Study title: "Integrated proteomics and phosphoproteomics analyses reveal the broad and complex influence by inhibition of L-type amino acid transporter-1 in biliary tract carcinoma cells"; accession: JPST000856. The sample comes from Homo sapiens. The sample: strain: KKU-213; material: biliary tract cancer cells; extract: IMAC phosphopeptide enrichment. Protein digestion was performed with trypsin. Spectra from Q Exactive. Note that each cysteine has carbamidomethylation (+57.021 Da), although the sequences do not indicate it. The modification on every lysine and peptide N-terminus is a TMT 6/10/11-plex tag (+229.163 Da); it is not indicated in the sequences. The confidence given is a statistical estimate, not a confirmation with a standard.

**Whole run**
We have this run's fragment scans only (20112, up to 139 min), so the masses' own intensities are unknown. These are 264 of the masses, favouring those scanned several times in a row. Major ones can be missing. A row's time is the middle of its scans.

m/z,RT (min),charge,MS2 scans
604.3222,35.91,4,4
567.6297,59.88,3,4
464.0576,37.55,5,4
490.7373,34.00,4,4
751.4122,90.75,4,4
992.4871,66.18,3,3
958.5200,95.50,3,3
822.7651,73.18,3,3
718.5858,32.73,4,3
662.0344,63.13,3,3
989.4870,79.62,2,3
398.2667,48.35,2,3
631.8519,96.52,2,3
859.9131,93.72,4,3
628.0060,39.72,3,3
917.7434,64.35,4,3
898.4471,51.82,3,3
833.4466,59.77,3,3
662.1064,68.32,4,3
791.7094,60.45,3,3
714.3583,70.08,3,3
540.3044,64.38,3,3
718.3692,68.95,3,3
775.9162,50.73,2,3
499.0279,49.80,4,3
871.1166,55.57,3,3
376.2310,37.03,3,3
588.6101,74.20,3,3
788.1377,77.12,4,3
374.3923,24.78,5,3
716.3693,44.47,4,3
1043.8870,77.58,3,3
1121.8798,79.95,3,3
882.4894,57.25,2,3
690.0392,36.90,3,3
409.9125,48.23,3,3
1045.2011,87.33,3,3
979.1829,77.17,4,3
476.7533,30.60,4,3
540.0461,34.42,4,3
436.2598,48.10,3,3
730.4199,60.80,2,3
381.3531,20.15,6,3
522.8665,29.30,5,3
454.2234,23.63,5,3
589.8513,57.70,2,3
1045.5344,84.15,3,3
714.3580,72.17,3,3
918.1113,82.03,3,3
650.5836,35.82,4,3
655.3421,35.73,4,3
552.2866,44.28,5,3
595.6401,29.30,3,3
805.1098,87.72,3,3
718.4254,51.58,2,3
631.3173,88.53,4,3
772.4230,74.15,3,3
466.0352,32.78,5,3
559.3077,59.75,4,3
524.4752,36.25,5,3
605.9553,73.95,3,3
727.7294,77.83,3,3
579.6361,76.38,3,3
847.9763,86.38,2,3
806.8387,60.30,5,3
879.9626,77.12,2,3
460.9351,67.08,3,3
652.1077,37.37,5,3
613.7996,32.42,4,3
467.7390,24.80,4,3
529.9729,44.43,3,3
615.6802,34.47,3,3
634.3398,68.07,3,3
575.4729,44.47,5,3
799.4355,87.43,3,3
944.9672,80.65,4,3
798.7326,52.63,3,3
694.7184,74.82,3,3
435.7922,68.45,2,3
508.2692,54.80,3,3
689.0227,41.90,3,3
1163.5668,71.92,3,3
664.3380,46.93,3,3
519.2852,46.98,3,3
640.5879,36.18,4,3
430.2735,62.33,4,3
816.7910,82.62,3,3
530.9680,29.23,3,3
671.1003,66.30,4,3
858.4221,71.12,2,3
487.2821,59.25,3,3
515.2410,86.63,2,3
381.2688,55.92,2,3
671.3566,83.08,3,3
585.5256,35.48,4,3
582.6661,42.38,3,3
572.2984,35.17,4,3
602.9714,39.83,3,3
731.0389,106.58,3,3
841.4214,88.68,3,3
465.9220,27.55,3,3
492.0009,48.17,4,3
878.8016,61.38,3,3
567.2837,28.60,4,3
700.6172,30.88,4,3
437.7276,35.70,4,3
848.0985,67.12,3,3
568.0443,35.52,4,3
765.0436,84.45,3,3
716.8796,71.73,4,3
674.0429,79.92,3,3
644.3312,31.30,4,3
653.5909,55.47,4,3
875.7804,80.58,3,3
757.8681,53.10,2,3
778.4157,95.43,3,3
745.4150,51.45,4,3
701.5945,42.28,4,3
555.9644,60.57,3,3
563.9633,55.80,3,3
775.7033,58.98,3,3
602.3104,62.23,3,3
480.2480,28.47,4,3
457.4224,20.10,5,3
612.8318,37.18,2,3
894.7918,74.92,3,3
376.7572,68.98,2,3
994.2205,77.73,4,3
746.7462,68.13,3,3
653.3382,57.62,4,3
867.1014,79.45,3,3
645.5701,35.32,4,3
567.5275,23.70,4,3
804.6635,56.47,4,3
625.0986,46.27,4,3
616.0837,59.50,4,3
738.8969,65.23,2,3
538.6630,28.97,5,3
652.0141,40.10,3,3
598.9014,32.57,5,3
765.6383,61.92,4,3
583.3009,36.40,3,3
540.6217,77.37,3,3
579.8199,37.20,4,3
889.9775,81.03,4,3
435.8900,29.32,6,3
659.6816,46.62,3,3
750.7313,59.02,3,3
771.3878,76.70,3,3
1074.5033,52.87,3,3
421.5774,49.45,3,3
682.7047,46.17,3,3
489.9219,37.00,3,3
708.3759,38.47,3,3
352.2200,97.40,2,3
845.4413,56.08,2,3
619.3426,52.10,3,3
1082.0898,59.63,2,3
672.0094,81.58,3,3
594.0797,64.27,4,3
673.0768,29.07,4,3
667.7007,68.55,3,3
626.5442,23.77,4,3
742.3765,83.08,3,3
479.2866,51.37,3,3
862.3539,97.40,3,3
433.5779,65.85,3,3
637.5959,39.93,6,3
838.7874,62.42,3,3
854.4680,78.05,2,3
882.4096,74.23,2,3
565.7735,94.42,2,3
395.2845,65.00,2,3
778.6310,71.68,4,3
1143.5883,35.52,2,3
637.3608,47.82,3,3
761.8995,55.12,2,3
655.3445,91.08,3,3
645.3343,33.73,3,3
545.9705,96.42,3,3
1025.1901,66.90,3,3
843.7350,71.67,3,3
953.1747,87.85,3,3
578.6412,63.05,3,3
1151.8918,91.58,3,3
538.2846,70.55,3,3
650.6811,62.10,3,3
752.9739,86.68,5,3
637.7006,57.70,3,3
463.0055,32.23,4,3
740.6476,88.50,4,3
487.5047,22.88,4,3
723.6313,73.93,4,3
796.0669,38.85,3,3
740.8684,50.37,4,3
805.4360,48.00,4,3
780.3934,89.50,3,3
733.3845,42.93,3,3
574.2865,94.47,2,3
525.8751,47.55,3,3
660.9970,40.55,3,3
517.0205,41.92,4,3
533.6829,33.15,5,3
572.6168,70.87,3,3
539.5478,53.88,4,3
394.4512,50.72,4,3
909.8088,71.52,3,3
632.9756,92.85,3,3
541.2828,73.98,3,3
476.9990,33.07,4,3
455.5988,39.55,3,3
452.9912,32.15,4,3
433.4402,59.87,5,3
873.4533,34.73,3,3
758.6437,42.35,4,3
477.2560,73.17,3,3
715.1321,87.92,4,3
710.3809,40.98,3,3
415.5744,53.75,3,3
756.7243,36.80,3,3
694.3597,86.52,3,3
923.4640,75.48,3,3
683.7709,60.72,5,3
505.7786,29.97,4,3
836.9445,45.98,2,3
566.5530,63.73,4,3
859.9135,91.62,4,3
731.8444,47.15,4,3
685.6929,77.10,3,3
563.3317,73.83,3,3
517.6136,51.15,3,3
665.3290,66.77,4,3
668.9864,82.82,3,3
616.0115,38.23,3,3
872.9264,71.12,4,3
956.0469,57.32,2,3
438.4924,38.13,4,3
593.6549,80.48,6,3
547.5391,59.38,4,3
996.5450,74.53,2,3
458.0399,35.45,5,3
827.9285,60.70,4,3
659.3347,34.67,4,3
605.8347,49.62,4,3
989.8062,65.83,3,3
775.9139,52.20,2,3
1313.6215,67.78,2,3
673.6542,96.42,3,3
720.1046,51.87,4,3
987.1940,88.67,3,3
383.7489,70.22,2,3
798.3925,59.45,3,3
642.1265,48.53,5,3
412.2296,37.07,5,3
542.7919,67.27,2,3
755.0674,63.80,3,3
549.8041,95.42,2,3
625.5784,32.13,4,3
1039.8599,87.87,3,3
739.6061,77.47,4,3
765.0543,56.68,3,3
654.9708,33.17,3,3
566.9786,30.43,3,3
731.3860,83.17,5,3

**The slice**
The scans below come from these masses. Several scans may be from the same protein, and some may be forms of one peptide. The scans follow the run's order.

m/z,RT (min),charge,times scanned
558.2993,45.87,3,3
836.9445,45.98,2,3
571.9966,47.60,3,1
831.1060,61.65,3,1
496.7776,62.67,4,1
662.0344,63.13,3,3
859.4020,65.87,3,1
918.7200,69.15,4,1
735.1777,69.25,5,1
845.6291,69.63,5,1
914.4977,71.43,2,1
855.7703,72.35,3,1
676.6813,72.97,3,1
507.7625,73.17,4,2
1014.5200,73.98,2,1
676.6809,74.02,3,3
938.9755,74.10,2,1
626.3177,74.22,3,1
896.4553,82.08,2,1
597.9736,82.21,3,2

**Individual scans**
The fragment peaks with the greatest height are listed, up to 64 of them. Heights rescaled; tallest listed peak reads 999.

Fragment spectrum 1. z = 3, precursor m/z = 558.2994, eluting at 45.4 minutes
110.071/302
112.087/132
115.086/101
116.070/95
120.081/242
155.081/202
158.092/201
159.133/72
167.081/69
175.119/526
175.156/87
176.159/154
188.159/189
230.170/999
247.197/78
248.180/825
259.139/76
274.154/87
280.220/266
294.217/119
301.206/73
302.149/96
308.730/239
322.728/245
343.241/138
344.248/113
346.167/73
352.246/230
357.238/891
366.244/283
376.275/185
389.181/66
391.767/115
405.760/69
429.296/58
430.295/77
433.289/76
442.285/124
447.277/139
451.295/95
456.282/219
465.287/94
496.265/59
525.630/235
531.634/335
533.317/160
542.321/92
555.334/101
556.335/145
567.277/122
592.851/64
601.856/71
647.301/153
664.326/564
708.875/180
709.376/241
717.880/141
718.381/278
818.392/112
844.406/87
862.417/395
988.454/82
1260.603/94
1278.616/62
Annotation: 112.087 immonium R-NH3, 120.081 immonium F, 158.092 y1-NH3, 175.119 y1, 230.170 intact tag, 259.139 y2-NH3, 294.217 b1 2+, 302.149 int. PGF, 322.728 b2 2+, 346.167 y3-NH3, 357.238 b3-H3PO4 2+, 389.181 int. PGFS, 405.760 b4-H3PO4 2+, 456.282 b5-H3PO4 2+, 496.265 b5-H2O 2+, 525.630 parent-H3PO4 3+, 533.317 b7-H3PO4 2+
Best candidate: KGS(ph)PTPGFSTR
Certainty: 0.80
Other candidates: KGSPT(ph)PGFSTR 0.15
The peaks do not settle the modification site.

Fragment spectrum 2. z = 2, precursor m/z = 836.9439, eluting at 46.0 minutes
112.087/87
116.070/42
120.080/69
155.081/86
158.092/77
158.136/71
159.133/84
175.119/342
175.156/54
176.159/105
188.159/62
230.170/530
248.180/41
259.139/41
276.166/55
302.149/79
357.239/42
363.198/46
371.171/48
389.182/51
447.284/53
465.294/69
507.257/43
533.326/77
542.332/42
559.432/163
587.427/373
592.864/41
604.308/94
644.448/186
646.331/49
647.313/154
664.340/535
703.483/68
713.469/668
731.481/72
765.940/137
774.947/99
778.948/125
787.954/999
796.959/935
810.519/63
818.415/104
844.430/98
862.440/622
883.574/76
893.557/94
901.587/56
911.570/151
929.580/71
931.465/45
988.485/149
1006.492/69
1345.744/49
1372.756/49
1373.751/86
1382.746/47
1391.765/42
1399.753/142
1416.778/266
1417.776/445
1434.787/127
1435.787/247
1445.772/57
Annotation: 112.087 immonium R-NH3, 120.080 immonium F, 155.081 int. PG, 158.092 y1-NH3, 175.119 y1, 230.170 intact tag, 259.139 y2-NH3, 276.166 y2, 302.149 int. PGF, 363.198 y3, 389.182 int. PGFS, 533.326 b7-H3PO4 2+, 559.432 a1, 587.427 b1, 644.448 b2, 646.331 y6-H2O, 647.313 y6-NH3, 664.340 y6, 713.469 b3-H3PO4, 787.954 parent-H3PO4 2+, 810.519 b4-H3PO4, 844.430 y8-H2O, 862.440 y8, 911.570 b5-H3PO4, 931.465 y9-H3PO4, 988.485 y10-H3PO4
Best candidate: KGS(ph)PTPGFSTR
Certainty: 0.90
Other candidates: KGSPT(ph)PGFSTR 0.10
The peaks do not settle the modification site.

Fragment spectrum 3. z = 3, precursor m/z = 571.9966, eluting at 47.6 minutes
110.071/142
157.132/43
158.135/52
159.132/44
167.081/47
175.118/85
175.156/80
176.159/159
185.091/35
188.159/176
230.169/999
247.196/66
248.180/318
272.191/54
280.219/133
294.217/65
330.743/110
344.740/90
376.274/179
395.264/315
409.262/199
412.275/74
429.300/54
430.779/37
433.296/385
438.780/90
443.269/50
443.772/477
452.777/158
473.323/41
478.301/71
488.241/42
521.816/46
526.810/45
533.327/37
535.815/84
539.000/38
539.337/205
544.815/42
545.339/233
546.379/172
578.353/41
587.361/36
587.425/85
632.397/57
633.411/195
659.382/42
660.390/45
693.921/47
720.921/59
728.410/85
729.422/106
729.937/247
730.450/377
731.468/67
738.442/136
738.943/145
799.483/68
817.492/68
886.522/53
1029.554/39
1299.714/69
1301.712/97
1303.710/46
Annotation: 230.169 intact tag, 294.217 b1 2+, 344.740 b2 2+, 376.274 y1, 409.262 b3 2+, 433.296 y2, 443.772 b4-H3PO4 2+, 535.815 b6-H3PO4 2+, 539.337 parent-H3PO4 3+, 546.379 y3, 587.425 b1, 633.411 y4, 799.483 y6-H3PO4
Best candidate: KTES(ph)PSLGK
Certainty: 0.99

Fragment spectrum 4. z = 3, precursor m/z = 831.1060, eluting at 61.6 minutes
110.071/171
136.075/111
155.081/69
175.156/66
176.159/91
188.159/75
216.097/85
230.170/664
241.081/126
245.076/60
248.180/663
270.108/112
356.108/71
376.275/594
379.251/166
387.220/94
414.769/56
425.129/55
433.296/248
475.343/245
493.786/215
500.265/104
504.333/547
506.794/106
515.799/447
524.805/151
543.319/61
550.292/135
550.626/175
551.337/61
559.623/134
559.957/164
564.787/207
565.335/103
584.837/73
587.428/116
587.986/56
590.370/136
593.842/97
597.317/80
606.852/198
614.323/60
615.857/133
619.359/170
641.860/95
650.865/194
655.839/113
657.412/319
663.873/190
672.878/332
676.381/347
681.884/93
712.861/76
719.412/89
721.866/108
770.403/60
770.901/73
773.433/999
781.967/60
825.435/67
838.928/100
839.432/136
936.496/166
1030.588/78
Annotation: 136.075 immonium Y, 155.081 int. PG, 216.097 int. TN, 230.170 intact tag, 270.108 int. PGD, 376.275 y1, 379.251 b3-H3PO4 2+, 387.220 y6 2+, 414.769 b4-H3PO4 2+, 433.296 y2, 504.333 y3, 515.799 b6-H3PO4 2+, 564.787 b6 2+, 565.335 b7-H3PO4 2+, 587.428 b1, 614.323 b7 2+, 615.857 b8-H3PO4 2+, 619.359 y4, 655.839 b8-H2O 2+, 672.878 b9-H3PO4 2+, 676.381 y5, 712.861 b9-H2O 2+, 721.866 b9 2+, 773.433 y6, 825.435 parent-NH3 3+, 936.496 y7, 1030.588 b6-H3PO4
Best candidate: KTS(ph)ASDVTNIYPGDAGK
Certainty: 0.80
Other candidates: KT(ph)SASDVTNIYPGDAGK 0.20
The peaks do not settle the modification site.

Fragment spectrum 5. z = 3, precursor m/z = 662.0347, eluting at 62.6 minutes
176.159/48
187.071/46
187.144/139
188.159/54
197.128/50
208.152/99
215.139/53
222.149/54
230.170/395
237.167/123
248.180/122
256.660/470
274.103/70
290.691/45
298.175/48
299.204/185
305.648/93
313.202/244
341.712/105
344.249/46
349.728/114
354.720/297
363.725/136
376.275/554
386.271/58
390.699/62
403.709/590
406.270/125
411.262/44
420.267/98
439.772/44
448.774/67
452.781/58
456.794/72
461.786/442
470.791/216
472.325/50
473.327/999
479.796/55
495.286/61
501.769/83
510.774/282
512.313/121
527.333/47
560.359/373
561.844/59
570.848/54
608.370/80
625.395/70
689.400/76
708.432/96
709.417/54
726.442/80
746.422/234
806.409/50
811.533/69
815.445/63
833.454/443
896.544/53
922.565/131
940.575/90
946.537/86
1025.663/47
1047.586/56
Annotation: 187.071 int. GE, 187.144 int. LT-CO, 197.128 int. LT-H2O, 215.139 int. LT, 222.149 b2 2+, 230.170 intact tag, 237.167 y2 2+, 256.660 b3-H3PO4 2+, 274.103 int. SGE, 305.648 b3 2+, 313.202 b4-H3PO4 2+, 363.725 b5-H3PO4 2+, 376.275 y1, 386.271 b1, 403.709 b5-H2O 2+, 420.267 b6-H3PO4 2+, 470.791 b7-H3PO4 2+, 473.327 y2, 510.774 b7-H2O 2+, 512.313 b3-H3PO4, 527.333 b8-H3PO4 2+, 560.359 y3, 570.848 b9-H3PO4 2+, 625.395 b4-H3PO4, 689.400 y4, 726.442 b5-H3PO4, 746.422 y5, 806.409 b5-H2O, 815.445 y6-H2O, 833.454 y6, 940.575 b7-H3PO4, 946.537 y7, 1047.586 y8
Best candidate: RGS(ph)LTLTISGESPK
Certainty: 0.99

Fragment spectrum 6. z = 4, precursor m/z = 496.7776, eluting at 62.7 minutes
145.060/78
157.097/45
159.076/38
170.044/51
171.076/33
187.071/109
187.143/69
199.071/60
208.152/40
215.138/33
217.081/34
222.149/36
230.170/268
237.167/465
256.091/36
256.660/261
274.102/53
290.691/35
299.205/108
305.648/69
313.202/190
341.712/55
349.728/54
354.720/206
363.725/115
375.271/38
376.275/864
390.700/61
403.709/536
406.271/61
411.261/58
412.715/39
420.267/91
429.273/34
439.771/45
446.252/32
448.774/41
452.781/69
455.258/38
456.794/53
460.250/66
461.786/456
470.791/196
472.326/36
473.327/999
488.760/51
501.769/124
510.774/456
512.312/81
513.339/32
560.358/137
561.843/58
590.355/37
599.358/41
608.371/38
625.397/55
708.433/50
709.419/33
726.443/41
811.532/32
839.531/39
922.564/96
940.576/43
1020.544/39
The same neutral mass as scan 5, at another charge and at about the same time. The peaks in common include that scan's b2 2+, b3 2+, y1, y2, y2 2+ and y3.
Annotation: 145.060 int. SG, 159.076 int. GE-CO, 187.071 int. GE, 187.143 int. LT-CO, 199.071 int. ES-H2O, 215.138 int. LT, 217.081 int. ES, 222.149 b2 2+, 230.170 intact tag, 237.167 y2 2+, 256.091 int. SGE-H2O, 256.660 b3-H3PO4 2+, 274.102 int. SGE, 305.648 b3 2+, 313.202 b4-H3PO4 2+, 363.725 b5-H3PO4 2+, 376.275 y1, 403.709 b5-H2O 2+, 412.715 b5 2+, 420.267 b6-H3PO4 2+, 429.273 int. LTLT, 460.250 b6-H2O 2+, 470.791 b7-H3PO4 2+, 473.327 y2, 510.774 b7-H2O 2+, 512.312 b3-H3PO4, 560.358 y3, 599.358 b10-H3PO4 2+, 625.397 b4-H3PO4, 726.443 b5-H3PO4, 839.531 b6-H3PO4, 940.576 b7-H3PO4, 1020.544 b7-H2O
Best candidate: RGS(ph)LTLTISGESPK
Certainty: 0.99

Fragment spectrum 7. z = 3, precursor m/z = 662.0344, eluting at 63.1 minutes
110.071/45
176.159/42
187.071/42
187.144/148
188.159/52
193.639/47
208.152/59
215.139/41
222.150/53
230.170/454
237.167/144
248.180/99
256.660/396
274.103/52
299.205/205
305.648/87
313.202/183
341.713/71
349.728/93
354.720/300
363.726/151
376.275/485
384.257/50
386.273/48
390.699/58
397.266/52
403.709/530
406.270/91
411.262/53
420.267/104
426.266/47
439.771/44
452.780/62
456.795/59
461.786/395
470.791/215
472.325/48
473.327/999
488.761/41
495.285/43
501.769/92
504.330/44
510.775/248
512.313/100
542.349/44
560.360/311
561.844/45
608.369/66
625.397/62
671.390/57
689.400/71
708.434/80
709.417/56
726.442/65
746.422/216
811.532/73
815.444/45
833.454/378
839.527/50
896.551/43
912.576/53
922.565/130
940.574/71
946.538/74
Same neutral mass as scan 6, in a different charge state and at about the same time. Recurring here: that scan's b2 2+, b3 2+, y1, y2, y2 2+ and y3.
Annotation: 187.071 int. GE, 187.144 int. LT-CO, 193.639 b1 2+, 215.139 int. LT, 222.150 b2 2+, 230.170 intact tag, 237.167 y2 2+, 256.660 b3-H3PO4 2+, 274.103 int. SGE, 305.648 b3 2+, 313.202 b4-H3PO4 2+, 363.726 b5-H3PO4 2+, 376.275 y1, 386.273 b1, 403.709 b5-H2O 2+, 420.267 b6-H3PO4 2+, 426.266 b2-NH3, 470.791 b7-H3PO4 2+, 473.327 y2, 510.775 b7-H2O 2+, 512.313 b3-H3PO4, 542.349 y3-H2O, 560.360 y3, 625.397 b4-H3PO4, 671.390 y4-H2O, 689.400 y4, 726.442 b5-H3PO4, 746.422 y5, 815.444 y6-H2O, 833.454 y6, 839.527 b6-H3PO4, 940.574 b7-H3PO4, 946.538 y7
Best candidate: RGS(ph)LTLTISGESPK
Certainty: 0.99

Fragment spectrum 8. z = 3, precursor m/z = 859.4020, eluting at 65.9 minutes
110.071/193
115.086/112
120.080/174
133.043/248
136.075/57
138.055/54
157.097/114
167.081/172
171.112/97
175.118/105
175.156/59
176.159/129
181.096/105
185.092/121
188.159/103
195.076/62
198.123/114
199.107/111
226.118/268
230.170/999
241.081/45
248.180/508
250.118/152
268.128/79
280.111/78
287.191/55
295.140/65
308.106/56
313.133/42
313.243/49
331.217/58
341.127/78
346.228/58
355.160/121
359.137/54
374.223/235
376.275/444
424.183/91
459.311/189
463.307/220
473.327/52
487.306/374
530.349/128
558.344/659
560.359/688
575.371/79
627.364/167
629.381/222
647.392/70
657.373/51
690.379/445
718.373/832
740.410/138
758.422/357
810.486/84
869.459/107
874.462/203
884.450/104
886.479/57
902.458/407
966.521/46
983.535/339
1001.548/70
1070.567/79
Annotation: 120.080 immonium F, 133.043 immonium C(cam), 157.097 int. PS-CO, 167.081 int. PS-H2O, 171.112 int. PT-CO, 181.096 int. PT-H2O, 185.092 int. PS, 198.123 int. PQ-CO, 199.107 int. PT, 226.118 int. PQ, 230.170 intact tag, 280.111 int. CF-CO, 287.191 b1, 308.106 int. CF, 341.127 int. PTC-H2O, 346.228 a2, 355.160 int. PQE, 359.137 int. PTC, 374.223 b2, 376.275 y1, 459.311 a3, 463.307 y2, 487.306 b3, 530.349 a4, 558.344 b4, 560.359 y3, 629.381 y4-H3PO4, 690.379 a5, 718.373 b5, 758.422 y5-H3PO4, 874.462 a7, 884.450 b7-H2O, 886.479 y6-H3PO4, 902.458 b7, 983.535 y7-H3PO4, 1070.567 y8-H3PO4
Best candidate: GSLACPSPTCFSPQES(ph)PSK via the M+1 peak
Certainty: 0.75
Other candidates: GSLACPSPTCFS(ph)PQESPSK via the M+1 peak 0.20
The peaks do not settle the modification site.

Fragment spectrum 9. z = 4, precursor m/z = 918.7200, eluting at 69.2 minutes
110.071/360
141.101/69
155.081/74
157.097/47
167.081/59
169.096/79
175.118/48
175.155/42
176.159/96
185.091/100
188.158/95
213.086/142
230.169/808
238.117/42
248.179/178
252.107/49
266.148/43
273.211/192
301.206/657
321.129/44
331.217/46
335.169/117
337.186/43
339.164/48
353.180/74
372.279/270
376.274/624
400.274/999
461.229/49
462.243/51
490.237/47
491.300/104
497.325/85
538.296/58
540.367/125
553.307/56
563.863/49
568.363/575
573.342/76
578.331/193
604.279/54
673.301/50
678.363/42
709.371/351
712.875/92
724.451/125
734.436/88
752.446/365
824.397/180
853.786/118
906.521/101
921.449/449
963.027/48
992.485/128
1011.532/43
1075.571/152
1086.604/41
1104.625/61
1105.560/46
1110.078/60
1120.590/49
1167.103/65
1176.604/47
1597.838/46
Annotation: 110.071 immonium H, 141.101 int. PA-CO, 155.081 int. PG, 157.097 int. GV, 167.081 int. PS-H2O, 169.096 int. PA, 185.091 int. PS, 213.086 int. PD, 230.169 intact tag, 252.107 int. HN, 266.148 int. PAP, 273.211 a1, 301.206 b1, 337.186 int. PPAA, 339.164 int. PSPG, 353.180 int. PAPS, 372.279 a2, 376.274 y1, 400.274 b2, 461.229 y6 2+, 490.237 int. PGPTH, 491.300 y2, 497.325 b3, 540.367 a4, 553.307 int. PELGR, 568.363 b4, 578.331 y3, 604.279 int. PGPTHN, 678.363 b12 2+, 709.371 y4, 712.875 b13-H3PO4 2+, 724.451 a6, 734.436 b6-H2O, 752.446 b6, 824.397 y5, 906.521 b8, 921.449 y6, 992.485 y7, 1075.571 y19 2+, 1086.604 b10-H2O, 1104.625 b10, 1105.560 y8, 1110.078 y20-H3PO4 2+, 1167.103 y21-H3PO4 2+, 1597.838 y14
Best candidate: AVPAPSPGPTHNS(ph)PELGRPPAAGVLAPDMSDK
Certainty: 0.99

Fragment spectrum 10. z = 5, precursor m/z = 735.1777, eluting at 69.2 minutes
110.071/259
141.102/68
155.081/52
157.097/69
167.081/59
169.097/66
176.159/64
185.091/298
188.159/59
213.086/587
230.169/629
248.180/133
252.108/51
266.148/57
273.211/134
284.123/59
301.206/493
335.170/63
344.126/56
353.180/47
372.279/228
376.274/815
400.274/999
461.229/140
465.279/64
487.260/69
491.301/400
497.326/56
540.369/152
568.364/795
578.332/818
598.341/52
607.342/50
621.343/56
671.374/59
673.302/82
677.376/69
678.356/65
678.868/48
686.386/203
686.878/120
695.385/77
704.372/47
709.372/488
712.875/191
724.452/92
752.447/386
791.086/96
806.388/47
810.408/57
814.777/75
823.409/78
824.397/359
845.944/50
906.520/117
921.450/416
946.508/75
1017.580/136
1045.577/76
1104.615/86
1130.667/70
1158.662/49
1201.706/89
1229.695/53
The same neutral mass as scan 9, at another charge and at about the same time. Shared peaks include scan 9's b10, y1, y2, y3, y4, y5, y6 and y6 2+.
Annotation: 110.071 immonium H, 141.102 int. PA-CO, 155.081 int. PG, 157.097 int. GV, 167.081 int. PS-H2O, 169.097 int. PA, 185.091 int. PS, 213.086 int. PD, 230.169 intact tag, 252.108 int. HN, 266.148 int. PAP, 273.211 a1, 284.123 int. APD, 301.206 b1, 344.126 int. PDM, 353.180 int. PAPS, 372.279 a2, 376.274 y1, 400.274 b2, 461.229 y6 2+, 491.301 y2, 497.326 b3, 540.369 a4, 568.364 b4, 578.332 y3, 621.343 b11 2+, 709.372 y4, 712.875 b13-H3PO4 2+, 724.452 a6, 752.447 b6, 806.388 y5-H2O, 823.409 b23 3+, 824.397 y5, 906.520 b8, 921.450 y6, 1104.615 b10
Best candidate: AVPAPSPGPTHNS(ph)PELGRPPAAGVLAPDMSDK
Certainty: 0.98

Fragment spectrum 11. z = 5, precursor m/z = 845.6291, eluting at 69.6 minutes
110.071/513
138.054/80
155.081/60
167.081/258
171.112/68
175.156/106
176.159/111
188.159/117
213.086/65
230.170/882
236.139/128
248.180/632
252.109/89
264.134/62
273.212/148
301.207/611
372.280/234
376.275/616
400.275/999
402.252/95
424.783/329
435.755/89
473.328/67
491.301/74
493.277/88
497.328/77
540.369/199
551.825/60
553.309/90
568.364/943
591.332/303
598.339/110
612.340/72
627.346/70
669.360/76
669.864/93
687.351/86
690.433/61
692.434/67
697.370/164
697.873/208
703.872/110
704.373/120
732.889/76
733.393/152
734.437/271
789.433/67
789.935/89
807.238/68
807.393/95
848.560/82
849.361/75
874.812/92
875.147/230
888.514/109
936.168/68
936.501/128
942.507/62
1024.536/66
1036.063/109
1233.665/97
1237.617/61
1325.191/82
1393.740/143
Against scan 10, this peptide measures about 552.26 Da heavier. Recurring here: scan 10's b1, b2, b3, b4, y1 and y2.
Annotation: 110.071 immonium H, 155.081 int. PG, 171.112 int. LG, 213.086 int. PD, 230.170 intact tag, 252.109 int. HN, 273.212 a1, 301.207 b1, 372.280 a2, 376.275 y1, 400.275 b2, 424.783 y3 2+, 491.301 y2, 493.277 int. PPAAGV, 497.328 b3, 540.369 a4, 553.309 int. PELGR, 568.364 b4, 591.332 y6 2+, 612.340 b11-H3PO4 2+, 669.360 b12-H3PO4 2+, 669.864 b12-H3PO4 2+ isotope, 697.370 y8 2+, 697.873 y8 2+ isotope, 732.889 y9 2+, 734.437 b6-H3PO4, 789.433 y10 2+, 789.935 y10 2+ isotope, 848.560 y3, 874.812 y21 3+, 875.147 y21 3+ isotope, 888.514 b8-H3PO4, 1393.740 y8
Best candidate: AVPAPS(ph)PGPTHNS(ph)PELGRPPAAGVLAPDMSDKDK
Certainty: 0.95

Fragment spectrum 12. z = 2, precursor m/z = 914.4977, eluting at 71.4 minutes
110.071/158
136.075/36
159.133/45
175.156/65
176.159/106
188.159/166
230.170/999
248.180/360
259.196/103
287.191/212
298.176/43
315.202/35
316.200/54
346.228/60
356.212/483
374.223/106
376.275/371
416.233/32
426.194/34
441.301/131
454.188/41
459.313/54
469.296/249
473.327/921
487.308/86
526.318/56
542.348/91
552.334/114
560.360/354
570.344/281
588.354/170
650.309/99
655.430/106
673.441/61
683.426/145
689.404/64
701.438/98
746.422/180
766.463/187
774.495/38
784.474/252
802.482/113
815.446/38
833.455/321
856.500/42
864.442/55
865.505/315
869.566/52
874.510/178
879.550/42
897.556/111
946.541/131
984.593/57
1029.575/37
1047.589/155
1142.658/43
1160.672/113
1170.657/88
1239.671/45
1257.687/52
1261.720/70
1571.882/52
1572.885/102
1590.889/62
Against scan 6, this peptide measures about 156.10 Da lighter. Recurring here: scan 6's y1, y2 and y3.
Annotation: 230.170 intact tag, 259.196 a1, 287.191 b1, 356.212 b2-H3PO4, 376.275 y1, 426.194 a2, 454.188 b2, 469.296 b3-H3PO4, 473.327 y2, 542.348 y3-H2O, 560.360 y3, 570.344 b4-H3PO4, 650.309 b4-H2O, 683.426 b5-H3PO4, 689.404 y4, 746.422 y5, 784.474 b6-H3PO4, 815.446 y6-H2O, 833.455 y6, 864.442 b6-H2O, 865.505 parent-H3PO4 2+, 897.556 b7-H3PO4, 946.541 y7, 984.593 b8-H3PO4, 1029.575 y8-H2O, 1047.589 y8, 1142.658 y9-H2O, 1160.672 y9, 1170.657 b10-H3PO4, 1257.687 b11-H3PO4, 1261.720 y10
Best candidate: GS(ph)LTLTISGESPK
Certainty: 0.95

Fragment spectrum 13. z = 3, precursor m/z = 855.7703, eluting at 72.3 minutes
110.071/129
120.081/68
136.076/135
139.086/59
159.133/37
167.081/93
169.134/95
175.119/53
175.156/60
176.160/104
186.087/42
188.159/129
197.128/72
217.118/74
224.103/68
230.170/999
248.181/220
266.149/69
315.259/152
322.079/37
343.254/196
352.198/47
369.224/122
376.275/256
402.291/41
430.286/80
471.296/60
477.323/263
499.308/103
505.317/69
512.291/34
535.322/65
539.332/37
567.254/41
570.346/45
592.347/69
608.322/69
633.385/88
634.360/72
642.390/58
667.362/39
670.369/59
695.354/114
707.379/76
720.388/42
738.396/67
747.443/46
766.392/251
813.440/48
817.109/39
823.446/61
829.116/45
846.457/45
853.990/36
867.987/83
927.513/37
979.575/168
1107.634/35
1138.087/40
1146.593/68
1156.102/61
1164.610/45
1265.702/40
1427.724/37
Annotation: 136.076 immonium Y, 230.170 intact tag, 315.259 a1, 343.254 b1, 376.275 y1, 402.291 a2, 430.286 b2, 477.323 y2, 499.308 b3-H3PO4, 570.346 b4-H3PO4, 592.347 y3, 707.379 y4, 846.457 y5-NH3, 927.513 b8-H3PO4, 1427.724 y10
Best candidate: LSS(ph)ATANALYSSNLRDDTK
Certainty: 0.80
Other candidates: LSSAT(ph)ANALYSSNLRDDTK 0.15
The peaks do not settle the modification site.

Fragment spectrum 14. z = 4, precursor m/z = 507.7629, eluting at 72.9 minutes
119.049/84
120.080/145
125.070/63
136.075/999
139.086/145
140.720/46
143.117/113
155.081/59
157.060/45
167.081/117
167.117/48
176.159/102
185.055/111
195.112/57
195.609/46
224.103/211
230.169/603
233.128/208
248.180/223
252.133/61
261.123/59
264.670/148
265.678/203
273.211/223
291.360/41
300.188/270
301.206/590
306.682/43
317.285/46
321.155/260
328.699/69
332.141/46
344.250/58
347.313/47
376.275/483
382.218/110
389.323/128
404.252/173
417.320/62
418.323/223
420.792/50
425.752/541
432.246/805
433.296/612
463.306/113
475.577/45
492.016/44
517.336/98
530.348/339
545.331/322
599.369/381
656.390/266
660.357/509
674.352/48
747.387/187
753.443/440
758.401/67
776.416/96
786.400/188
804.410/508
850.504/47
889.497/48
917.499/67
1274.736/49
Annotation: 136.075 immonium Y, 155.081 int. PG, 167.117 int. PP-CO, 195.112 int. PP, 230.169 intact tag, 233.128 int. YP-CO, 252.133 int. PPG, 261.123 int. YP, 265.678 y3 2+, 273.211 a1, 300.188 y4-H3PO4 2+, 301.206 b1, 328.699 y5-H3PO4 2+, 376.275 y1, 404.252 a2, 425.752 y7-H3PO4 2+, 432.246 b2, 433.296 y2, 517.336 a3, 530.348 y3, 545.331 b3, 599.369 y4-H3PO4, 656.390 y5-H3PO4, 660.357 b4, 747.387 b5, 753.443 y6-H3PO4, 776.416 a6, 786.400 b6-H2O, 804.410 b6, 889.497 a7, 917.499 b7
Best candidate: AMLDSGIYPPGS(ph)PGK
Certainty: 0.99

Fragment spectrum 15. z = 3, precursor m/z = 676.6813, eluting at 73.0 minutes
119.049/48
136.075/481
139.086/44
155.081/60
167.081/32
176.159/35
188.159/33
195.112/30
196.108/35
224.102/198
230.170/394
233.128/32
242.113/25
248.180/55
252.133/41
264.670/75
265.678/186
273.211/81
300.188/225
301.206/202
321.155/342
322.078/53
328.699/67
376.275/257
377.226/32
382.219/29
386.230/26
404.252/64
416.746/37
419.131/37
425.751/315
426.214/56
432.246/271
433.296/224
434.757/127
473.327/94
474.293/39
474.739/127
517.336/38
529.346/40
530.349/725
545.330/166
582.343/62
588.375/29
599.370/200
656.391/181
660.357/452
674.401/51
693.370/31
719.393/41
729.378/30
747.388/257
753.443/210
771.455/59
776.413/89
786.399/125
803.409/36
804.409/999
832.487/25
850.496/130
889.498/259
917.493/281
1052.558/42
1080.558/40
The same neutral mass as scan 14, at another charge and at about the same time. Recurring here: that scan's b4, b5, b6, b7, y1, y2, y3 and y3 2+.
Annotation: 136.075 immonium Y, 155.081 int. PG, 195.112 int. PP, 230.170 intact tag, 252.133 int. PPG, 265.678 y3 2+, 273.211 a1, 300.188 y4-H3PO4 2+, 301.206 b1, 322.078 int. PGS(ph), 328.699 y5-H3PO4 2+, 376.275 y1, 377.226 y6-H3PO4 2+, 404.252 a2, 419.131 int. PPGS(ph), 425.751 y7-H3PO4 2+, 426.214 y6 2+, 432.246 b2, 433.296 y2, 474.739 y7 2+, 517.336 a3, 530.349 y3, 545.330 b3, 599.370 y4-H3PO4, 656.391 y5-H3PO4, 660.357 b4, 693.370 y12-H3PO4 2+, 719.393 a5, 729.378 b5-H2O, 747.388 b5, 753.443 y6-H3PO4, 776.413 a6, 786.399 b6-H2O, 804.409 b6, 850.496 y7-H3PO4, 889.498 a7, 917.493 b7, 1052.558 a8, 1080.558 b8
Best candidate: AMLDSGIYPPGS(ph)PGK
Certainty: 0.99

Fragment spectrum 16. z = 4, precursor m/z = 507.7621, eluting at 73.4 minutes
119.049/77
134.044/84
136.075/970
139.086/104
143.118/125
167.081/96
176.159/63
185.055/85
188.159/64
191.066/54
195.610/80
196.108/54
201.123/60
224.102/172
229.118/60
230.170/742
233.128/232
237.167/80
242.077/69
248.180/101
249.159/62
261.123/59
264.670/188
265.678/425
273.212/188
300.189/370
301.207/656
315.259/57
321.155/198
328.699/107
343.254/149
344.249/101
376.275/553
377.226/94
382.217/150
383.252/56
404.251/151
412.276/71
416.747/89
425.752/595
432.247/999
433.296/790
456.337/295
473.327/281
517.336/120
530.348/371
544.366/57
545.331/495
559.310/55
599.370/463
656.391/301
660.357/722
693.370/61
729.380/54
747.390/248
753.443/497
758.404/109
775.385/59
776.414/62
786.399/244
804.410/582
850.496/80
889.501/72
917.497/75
The same neutral mass as scan 15, in a different charge state and at about the same time. Recurring here: that scan's b4, b5, b6, b7, y1, y2, y3 and y3 2+.
Annotation: 136.075 immonium Y, 201.123 int. LD-CO, 229.118 int. LD, 230.170 intact tag, 233.128 int. YP-CO, 261.123 int. YP, 265.678 y3 2+, 273.212 a1, 300.189 y4-H3PO4 2+, 301.207 b1, 328.699 y5-H3PO4 2+, 376.275 y1, 377.226 y6-H3PO4 2+, 404.251 a2, 425.752 y7-H3PO4 2+, 432.247 b2, 433.296 y2, 517.336 a3, 530.348 y3, 545.331 b3, 599.370 y4-H3PO4, 656.391 y5-H3PO4, 660.357 b4, 693.370 y12-H3PO4 2+, 729.380 b5-H2O, 747.390 b5, 753.443 y6-H3PO4, 776.414 a6, 786.399 b6-H2O, 804.410 b6, 850.496 y7-H3PO4, 889.501 a7, 917.497 b7
Best candidate: AMLDSGIYPPGS(ph)PGK
Certainty: 0.99

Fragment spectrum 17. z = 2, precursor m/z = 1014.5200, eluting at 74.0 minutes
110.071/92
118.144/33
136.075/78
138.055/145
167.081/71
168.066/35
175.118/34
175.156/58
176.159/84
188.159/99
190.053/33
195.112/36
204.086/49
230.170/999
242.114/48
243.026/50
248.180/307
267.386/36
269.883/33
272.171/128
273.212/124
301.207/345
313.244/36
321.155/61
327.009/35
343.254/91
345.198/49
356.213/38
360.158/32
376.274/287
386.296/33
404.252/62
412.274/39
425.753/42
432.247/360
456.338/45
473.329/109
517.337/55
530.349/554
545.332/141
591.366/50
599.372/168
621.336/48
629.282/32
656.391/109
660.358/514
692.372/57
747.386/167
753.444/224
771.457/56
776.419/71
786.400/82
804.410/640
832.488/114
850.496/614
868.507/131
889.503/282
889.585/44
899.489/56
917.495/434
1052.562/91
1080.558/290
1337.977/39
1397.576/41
The same neutral mass as scan 14, in a different charge state. The peaks in common include that scan's b2, b3, b4, b5, b6, b7, y1 and y3.
Annotation: 136.075 immonium Y, 195.112 int. PP, 230.170 intact tag, 273.212 a1, 301.207 b1, 360.158 int. MLD, 376.274 y1, 404.252 a2, 425.753 y7-H3PO4 2+, 432.247 b2, 517.337 a3, 530.349 y3, 545.332 b3, 599.372 y4-H3PO4, 656.391 y5-H3PO4, 660.358 b4, 747.386 b5, 753.444 y6-H3PO4, 776.419 a6, 786.400 b6-H2O, 804.410 b6, 850.496 y7-H3PO4, 889.503 a7, 899.489 b7-H2O, 917.495 b7, 1052.562 a8, 1080.558 b8
Best candidate: AMLDSGIYPPGS(ph)PGK
Certainty: 0.99

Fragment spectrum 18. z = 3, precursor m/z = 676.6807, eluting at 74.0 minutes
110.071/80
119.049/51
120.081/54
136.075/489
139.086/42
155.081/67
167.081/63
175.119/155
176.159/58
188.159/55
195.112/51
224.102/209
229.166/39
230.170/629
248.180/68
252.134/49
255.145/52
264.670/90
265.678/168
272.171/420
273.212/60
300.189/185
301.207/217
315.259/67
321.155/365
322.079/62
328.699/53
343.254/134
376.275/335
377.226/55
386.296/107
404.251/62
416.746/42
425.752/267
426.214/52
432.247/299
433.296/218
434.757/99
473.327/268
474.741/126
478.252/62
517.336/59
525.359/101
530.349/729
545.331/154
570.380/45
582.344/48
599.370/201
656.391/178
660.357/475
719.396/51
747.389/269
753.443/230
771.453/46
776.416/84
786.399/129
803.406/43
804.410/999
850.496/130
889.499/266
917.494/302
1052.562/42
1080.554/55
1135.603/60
The same neutral mass as scan 16, in a different charge state. Recurring here: that scan's b4, b5, b6, b7, y1, y2, y3 and y3 2+.
Annotation: 136.075 immonium Y, 155.081 int. PG, 195.112 int. PP, 230.170 intact tag, 252.134 int. PPG, 265.678 y3 2+, 273.212 a1, 300.189 y4-H3PO4 2+, 301.207 b1, 322.079 int. PGS(ph), 328.699 y5-H3PO4 2+, 376.275 y1, 377.226 y6-H3PO4 2+, 404.251 a2, 425.752 y7-H3PO4 2+, 426.214 y6 2+, 432.247 b2, 433.296 y2, 474.741 y7 2+, 517.336 a3, 530.349 y3, 545.331 b3, 599.370 y4-H3PO4, 656.391 y5-H3PO4, 660.357 b4, 719.396 a5, 747.389 b5, 753.443 y6-H3PO4, 776.416 a6, 786.399 b6-H2O, 804.410 b6, 850.496 y7-H3PO4, 889.499 a7, 917.494 b7, 1052.562 a8, 1080.554 b8
Best candidate: AMLDSGIYPPGS(ph)PGK
Certainty: 0.99

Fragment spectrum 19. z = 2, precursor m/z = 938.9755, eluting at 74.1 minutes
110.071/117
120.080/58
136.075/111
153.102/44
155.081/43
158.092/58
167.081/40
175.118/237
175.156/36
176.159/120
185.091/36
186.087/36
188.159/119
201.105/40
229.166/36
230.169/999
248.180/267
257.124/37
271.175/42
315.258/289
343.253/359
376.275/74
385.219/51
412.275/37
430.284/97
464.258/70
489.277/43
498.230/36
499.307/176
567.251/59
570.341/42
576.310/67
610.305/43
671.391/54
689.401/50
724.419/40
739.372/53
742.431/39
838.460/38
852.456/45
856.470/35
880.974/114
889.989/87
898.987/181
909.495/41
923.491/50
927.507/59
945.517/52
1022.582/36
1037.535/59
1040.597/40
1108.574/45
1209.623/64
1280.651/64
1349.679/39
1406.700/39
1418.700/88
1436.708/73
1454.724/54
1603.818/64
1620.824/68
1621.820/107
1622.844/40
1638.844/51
Annotation: 136.075 immonium Y, 158.092 y1-NH3, 175.118 y1, 186.087 int. AN, 230.169 intact tag, 257.124 int. ANA, 271.175 y2-NH3, 315.258 a1, 343.253 b1, 385.219 y3-NH3, 412.275 b2-H2O, 430.284 b2, 489.277 y4, 499.307 b3-H3PO4, 570.341 b4-H3PO4, 576.310 y5, 671.391 b5-H3PO4, 739.372 y6, 742.431 b6-H3PO4, 852.456 y7, 856.470 b7-H3PO4, 889.989 parent-H3PO4 2+, 923.491 y8, 927.507 b8-H3PO4, 1037.535 y9, 1040.597 b9-H3PO4, 1108.574 y10, 1209.623 y11, 1280.651 y12, 1349.679 y13-H3PO4, 1436.708 y14-H3PO4
Best candidate: LSS(ph)ATANALYSSNLR
Certainty: 0.98

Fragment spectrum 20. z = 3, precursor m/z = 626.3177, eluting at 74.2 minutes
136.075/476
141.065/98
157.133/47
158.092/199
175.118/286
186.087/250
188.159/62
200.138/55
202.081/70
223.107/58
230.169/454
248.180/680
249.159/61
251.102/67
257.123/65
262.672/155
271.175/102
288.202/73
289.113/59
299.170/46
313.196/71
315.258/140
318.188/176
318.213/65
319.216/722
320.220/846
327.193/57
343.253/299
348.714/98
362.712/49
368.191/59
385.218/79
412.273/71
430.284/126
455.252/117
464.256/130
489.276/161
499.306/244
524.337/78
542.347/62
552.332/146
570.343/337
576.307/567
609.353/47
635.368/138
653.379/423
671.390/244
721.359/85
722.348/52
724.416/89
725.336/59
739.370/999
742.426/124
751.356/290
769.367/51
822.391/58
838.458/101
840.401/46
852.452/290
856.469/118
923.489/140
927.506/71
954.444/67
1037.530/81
Same neutral mass as scan 19, at another charge and at about the same time. Shared peaks include scan 19's b2, y1, y4, y5, y6, y7, y8 and y9.
Annotation: 136.075 immonium Y, 158.092 y1-NH3, 175.118 y1, 186.087 int. AN, 202.081 int. SN, 223.107 int. YS-CO, 230.169 intact tag, 251.102 int. YS, 257.123 int. ANA, 271.175 y2-NH3, 288.202 y2, 289.113 int. SSN, 299.170 int. NAL, 315.258 a1, 343.253 b1, 385.218 y3-NH3, 412.273 b2-H2O, 430.284 b2, 489.276 y4, 499.306 b3-H3PO4, 570.343 b4-H3PO4, 576.307 y5, 671.390 b5-H3PO4, 721.359 y6-H2O, 722.348 y6-NH3, 739.370 y6, 742.426 b6-H3PO4, 751.356 b5-H2O, 769.367 b5, 822.391 b6-H2O, 840.401 b6, 852.452 y7, 856.469 b7-H3PO4, 923.489 y8, 927.506 b8-H3PO4, 954.444 b7, 1037.530 y9
Best candidate: LSS(ph)ATANALYSSNLR
Certainty: 0.95

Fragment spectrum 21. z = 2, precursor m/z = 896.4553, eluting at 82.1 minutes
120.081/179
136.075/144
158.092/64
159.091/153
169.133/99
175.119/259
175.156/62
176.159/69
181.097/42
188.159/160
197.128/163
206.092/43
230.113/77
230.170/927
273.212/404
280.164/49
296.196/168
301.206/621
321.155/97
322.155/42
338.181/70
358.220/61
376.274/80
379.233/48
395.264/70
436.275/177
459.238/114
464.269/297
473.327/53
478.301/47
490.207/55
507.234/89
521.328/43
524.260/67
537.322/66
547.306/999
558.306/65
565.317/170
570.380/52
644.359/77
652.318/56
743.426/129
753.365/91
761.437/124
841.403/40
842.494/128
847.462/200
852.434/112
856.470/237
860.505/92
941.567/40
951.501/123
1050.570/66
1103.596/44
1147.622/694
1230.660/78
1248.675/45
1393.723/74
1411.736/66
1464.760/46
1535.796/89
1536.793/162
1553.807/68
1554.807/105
Annotation: 136.075 immonium Y, 158.092 y1-NH3, 159.091 immonium W, 169.133 int. PV-CO, 175.119 y1, 197.128 int. PV, 230.113 int. TQ, 230.170 intact tag, 273.212 a1, 296.196 int. PVV, 301.206 b1, 321.155 y2-NH3, 338.181 y2, 395.264 int. PVVV, 436.275 a2, 464.269 b2, 507.234 y3-NH3, 524.260 y3, 547.306 b3-H3PO4, 644.359 b4-H3PO4, 652.318 y4, 743.426 b5-H3PO4, 753.365 y5, 841.403 b5, 842.494 b6-H3PO4, 847.462 parent-H3PO4 2+, 852.434 y6, 941.567 b7-H3PO4, 951.501 y7, 1050.570 y8, 1147.622 y9, 1230.660 y10-H3PO4, 1393.723 y11-H3PO4
Best candidate: AYT(ph)PVVVTQWYR
Certainty: 0.99

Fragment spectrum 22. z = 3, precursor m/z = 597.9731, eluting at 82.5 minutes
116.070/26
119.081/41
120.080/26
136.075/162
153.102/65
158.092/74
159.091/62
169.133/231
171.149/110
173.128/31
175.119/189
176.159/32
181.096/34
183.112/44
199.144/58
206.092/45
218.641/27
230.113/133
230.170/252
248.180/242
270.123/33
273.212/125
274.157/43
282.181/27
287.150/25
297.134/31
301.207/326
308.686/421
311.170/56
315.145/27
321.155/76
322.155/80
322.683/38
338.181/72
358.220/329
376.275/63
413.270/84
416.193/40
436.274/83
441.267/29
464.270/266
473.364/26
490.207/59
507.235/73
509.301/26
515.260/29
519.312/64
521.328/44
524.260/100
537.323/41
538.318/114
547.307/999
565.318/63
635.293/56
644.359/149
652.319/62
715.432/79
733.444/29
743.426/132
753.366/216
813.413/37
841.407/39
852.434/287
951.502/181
The same neutral mass as scan 21, in a different charge state and at about the same time. Shared peaks include scan 21's b5, y1, y2, y3, y4, y5, y6 and y7.
Annotation: 136.075 immonium Y, 158.092 y1-NH3, 159.091 immonium W, 171.149 int. VV-CO, 175.119 y1, 199.144 int. VV, 230.113 int. TQ, 230.170 intact tag, 273.212 a1, 287.150 int. QW-CO, 301.207 b1, 315.145 int. QW, 321.155 y2-NH3, 338.181 y2, 416.193 int. TQW, 436.274 a2, 464.270 b2, 507.235 y3-NH3, 515.260 int. VTQW, 524.260 y3, 547.307 b3-H3PO4, 565.318 parent-H3PO4 3+, 635.293 y4-NH3, 644.359 b4-H3PO4, 652.319 y4, 743.426 b5-H3PO4, 753.366 y5, 813.413 a5, 841.407 b5, 852.434 y6, 951.502 y7
Best candidate: AYT(ph)PVVVTQWYR
Certainty: 0.99

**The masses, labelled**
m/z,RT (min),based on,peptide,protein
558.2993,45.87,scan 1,KGS(ph)PTPGFSTR (site uncertain),FAM83H
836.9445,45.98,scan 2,KGS(ph)PTPGFSTR (site uncertain),FAM83H
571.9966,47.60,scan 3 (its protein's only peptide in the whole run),KTES(ph)PSLGK,GPRIN1 (rests on one peptide)
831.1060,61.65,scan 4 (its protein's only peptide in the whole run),KTS(ph)ASDVTNIYPGDAGK (site uncertain),RAB3GAP1 (rests on one peptide)
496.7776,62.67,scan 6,RGS(ph)LTLTISGESPK,FAM83H
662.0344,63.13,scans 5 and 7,RGS(ph)LTLTISGESPK,FAM83H
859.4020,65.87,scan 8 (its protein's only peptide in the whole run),GSLACPSPTCFSPQES(ph)PSK via the M+1 peak (site uncertain),GPRIN1 (rests on one peptide)
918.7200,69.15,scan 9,AVPAPSPGPTHNS(ph)PELGRPPAAGVLAPDMSDK,FAM83H
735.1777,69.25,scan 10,AVPAPSPGPTHNS(ph)PELGRPPAAGVLAPDMSDK,FAM83H
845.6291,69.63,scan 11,AVPAPS(ph)PGPTHNS(ph)PELGRPPAAGVLAPDMSDKDK,FAM83H
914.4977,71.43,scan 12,GS(ph)LTLTISGESPK,FAM83H
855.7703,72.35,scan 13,LSS(ph)ATANALYSSNLRDDTK (site uncertain),FAM83H
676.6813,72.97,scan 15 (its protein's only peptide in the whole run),AMLDSGIYPPGS(ph)PGK,SNAPIN (rests on one peptide)
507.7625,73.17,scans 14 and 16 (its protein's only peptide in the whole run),AMLDSGIYPPGS(ph)PGK,SNAPIN (rests on one peptide)
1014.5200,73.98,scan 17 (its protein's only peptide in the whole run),AMLDSGIYPPGS(ph)PGK,SNAPIN (rests on one peptide)
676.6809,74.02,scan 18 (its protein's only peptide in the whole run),AMLDSGIYPPGS(ph)PGK,SNAPIN (rests on one peptide)
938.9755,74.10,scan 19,LSS(ph)ATANALYSSNLR,FAM83H
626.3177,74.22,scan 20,LSS(ph)ATANALYSSNLR,FAM83H
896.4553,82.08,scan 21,AYT(ph)PVVVTQWYR,CDK11A
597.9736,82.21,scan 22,AYT(ph)PVVVTQWYR,CDK11A

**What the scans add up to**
- Scans 1, 2, 5, 6, 7, 9, 10, 11, 12, 13, 19 and 20: 7 peptides of Protein FAM83H (FAM83H, Q6ZRV2). These scans cover residues 879-889, 934-947, 1023-1041 and 1056-1089 of its 1179 residues.
- Scans 3 and 8: 2 peptides of G protein-regulated inducer of neurite outgrowth 1 (GPRIN1, Q7Z2K8). These scans cover residues 89-107 and 701-709 of its 1008 residues.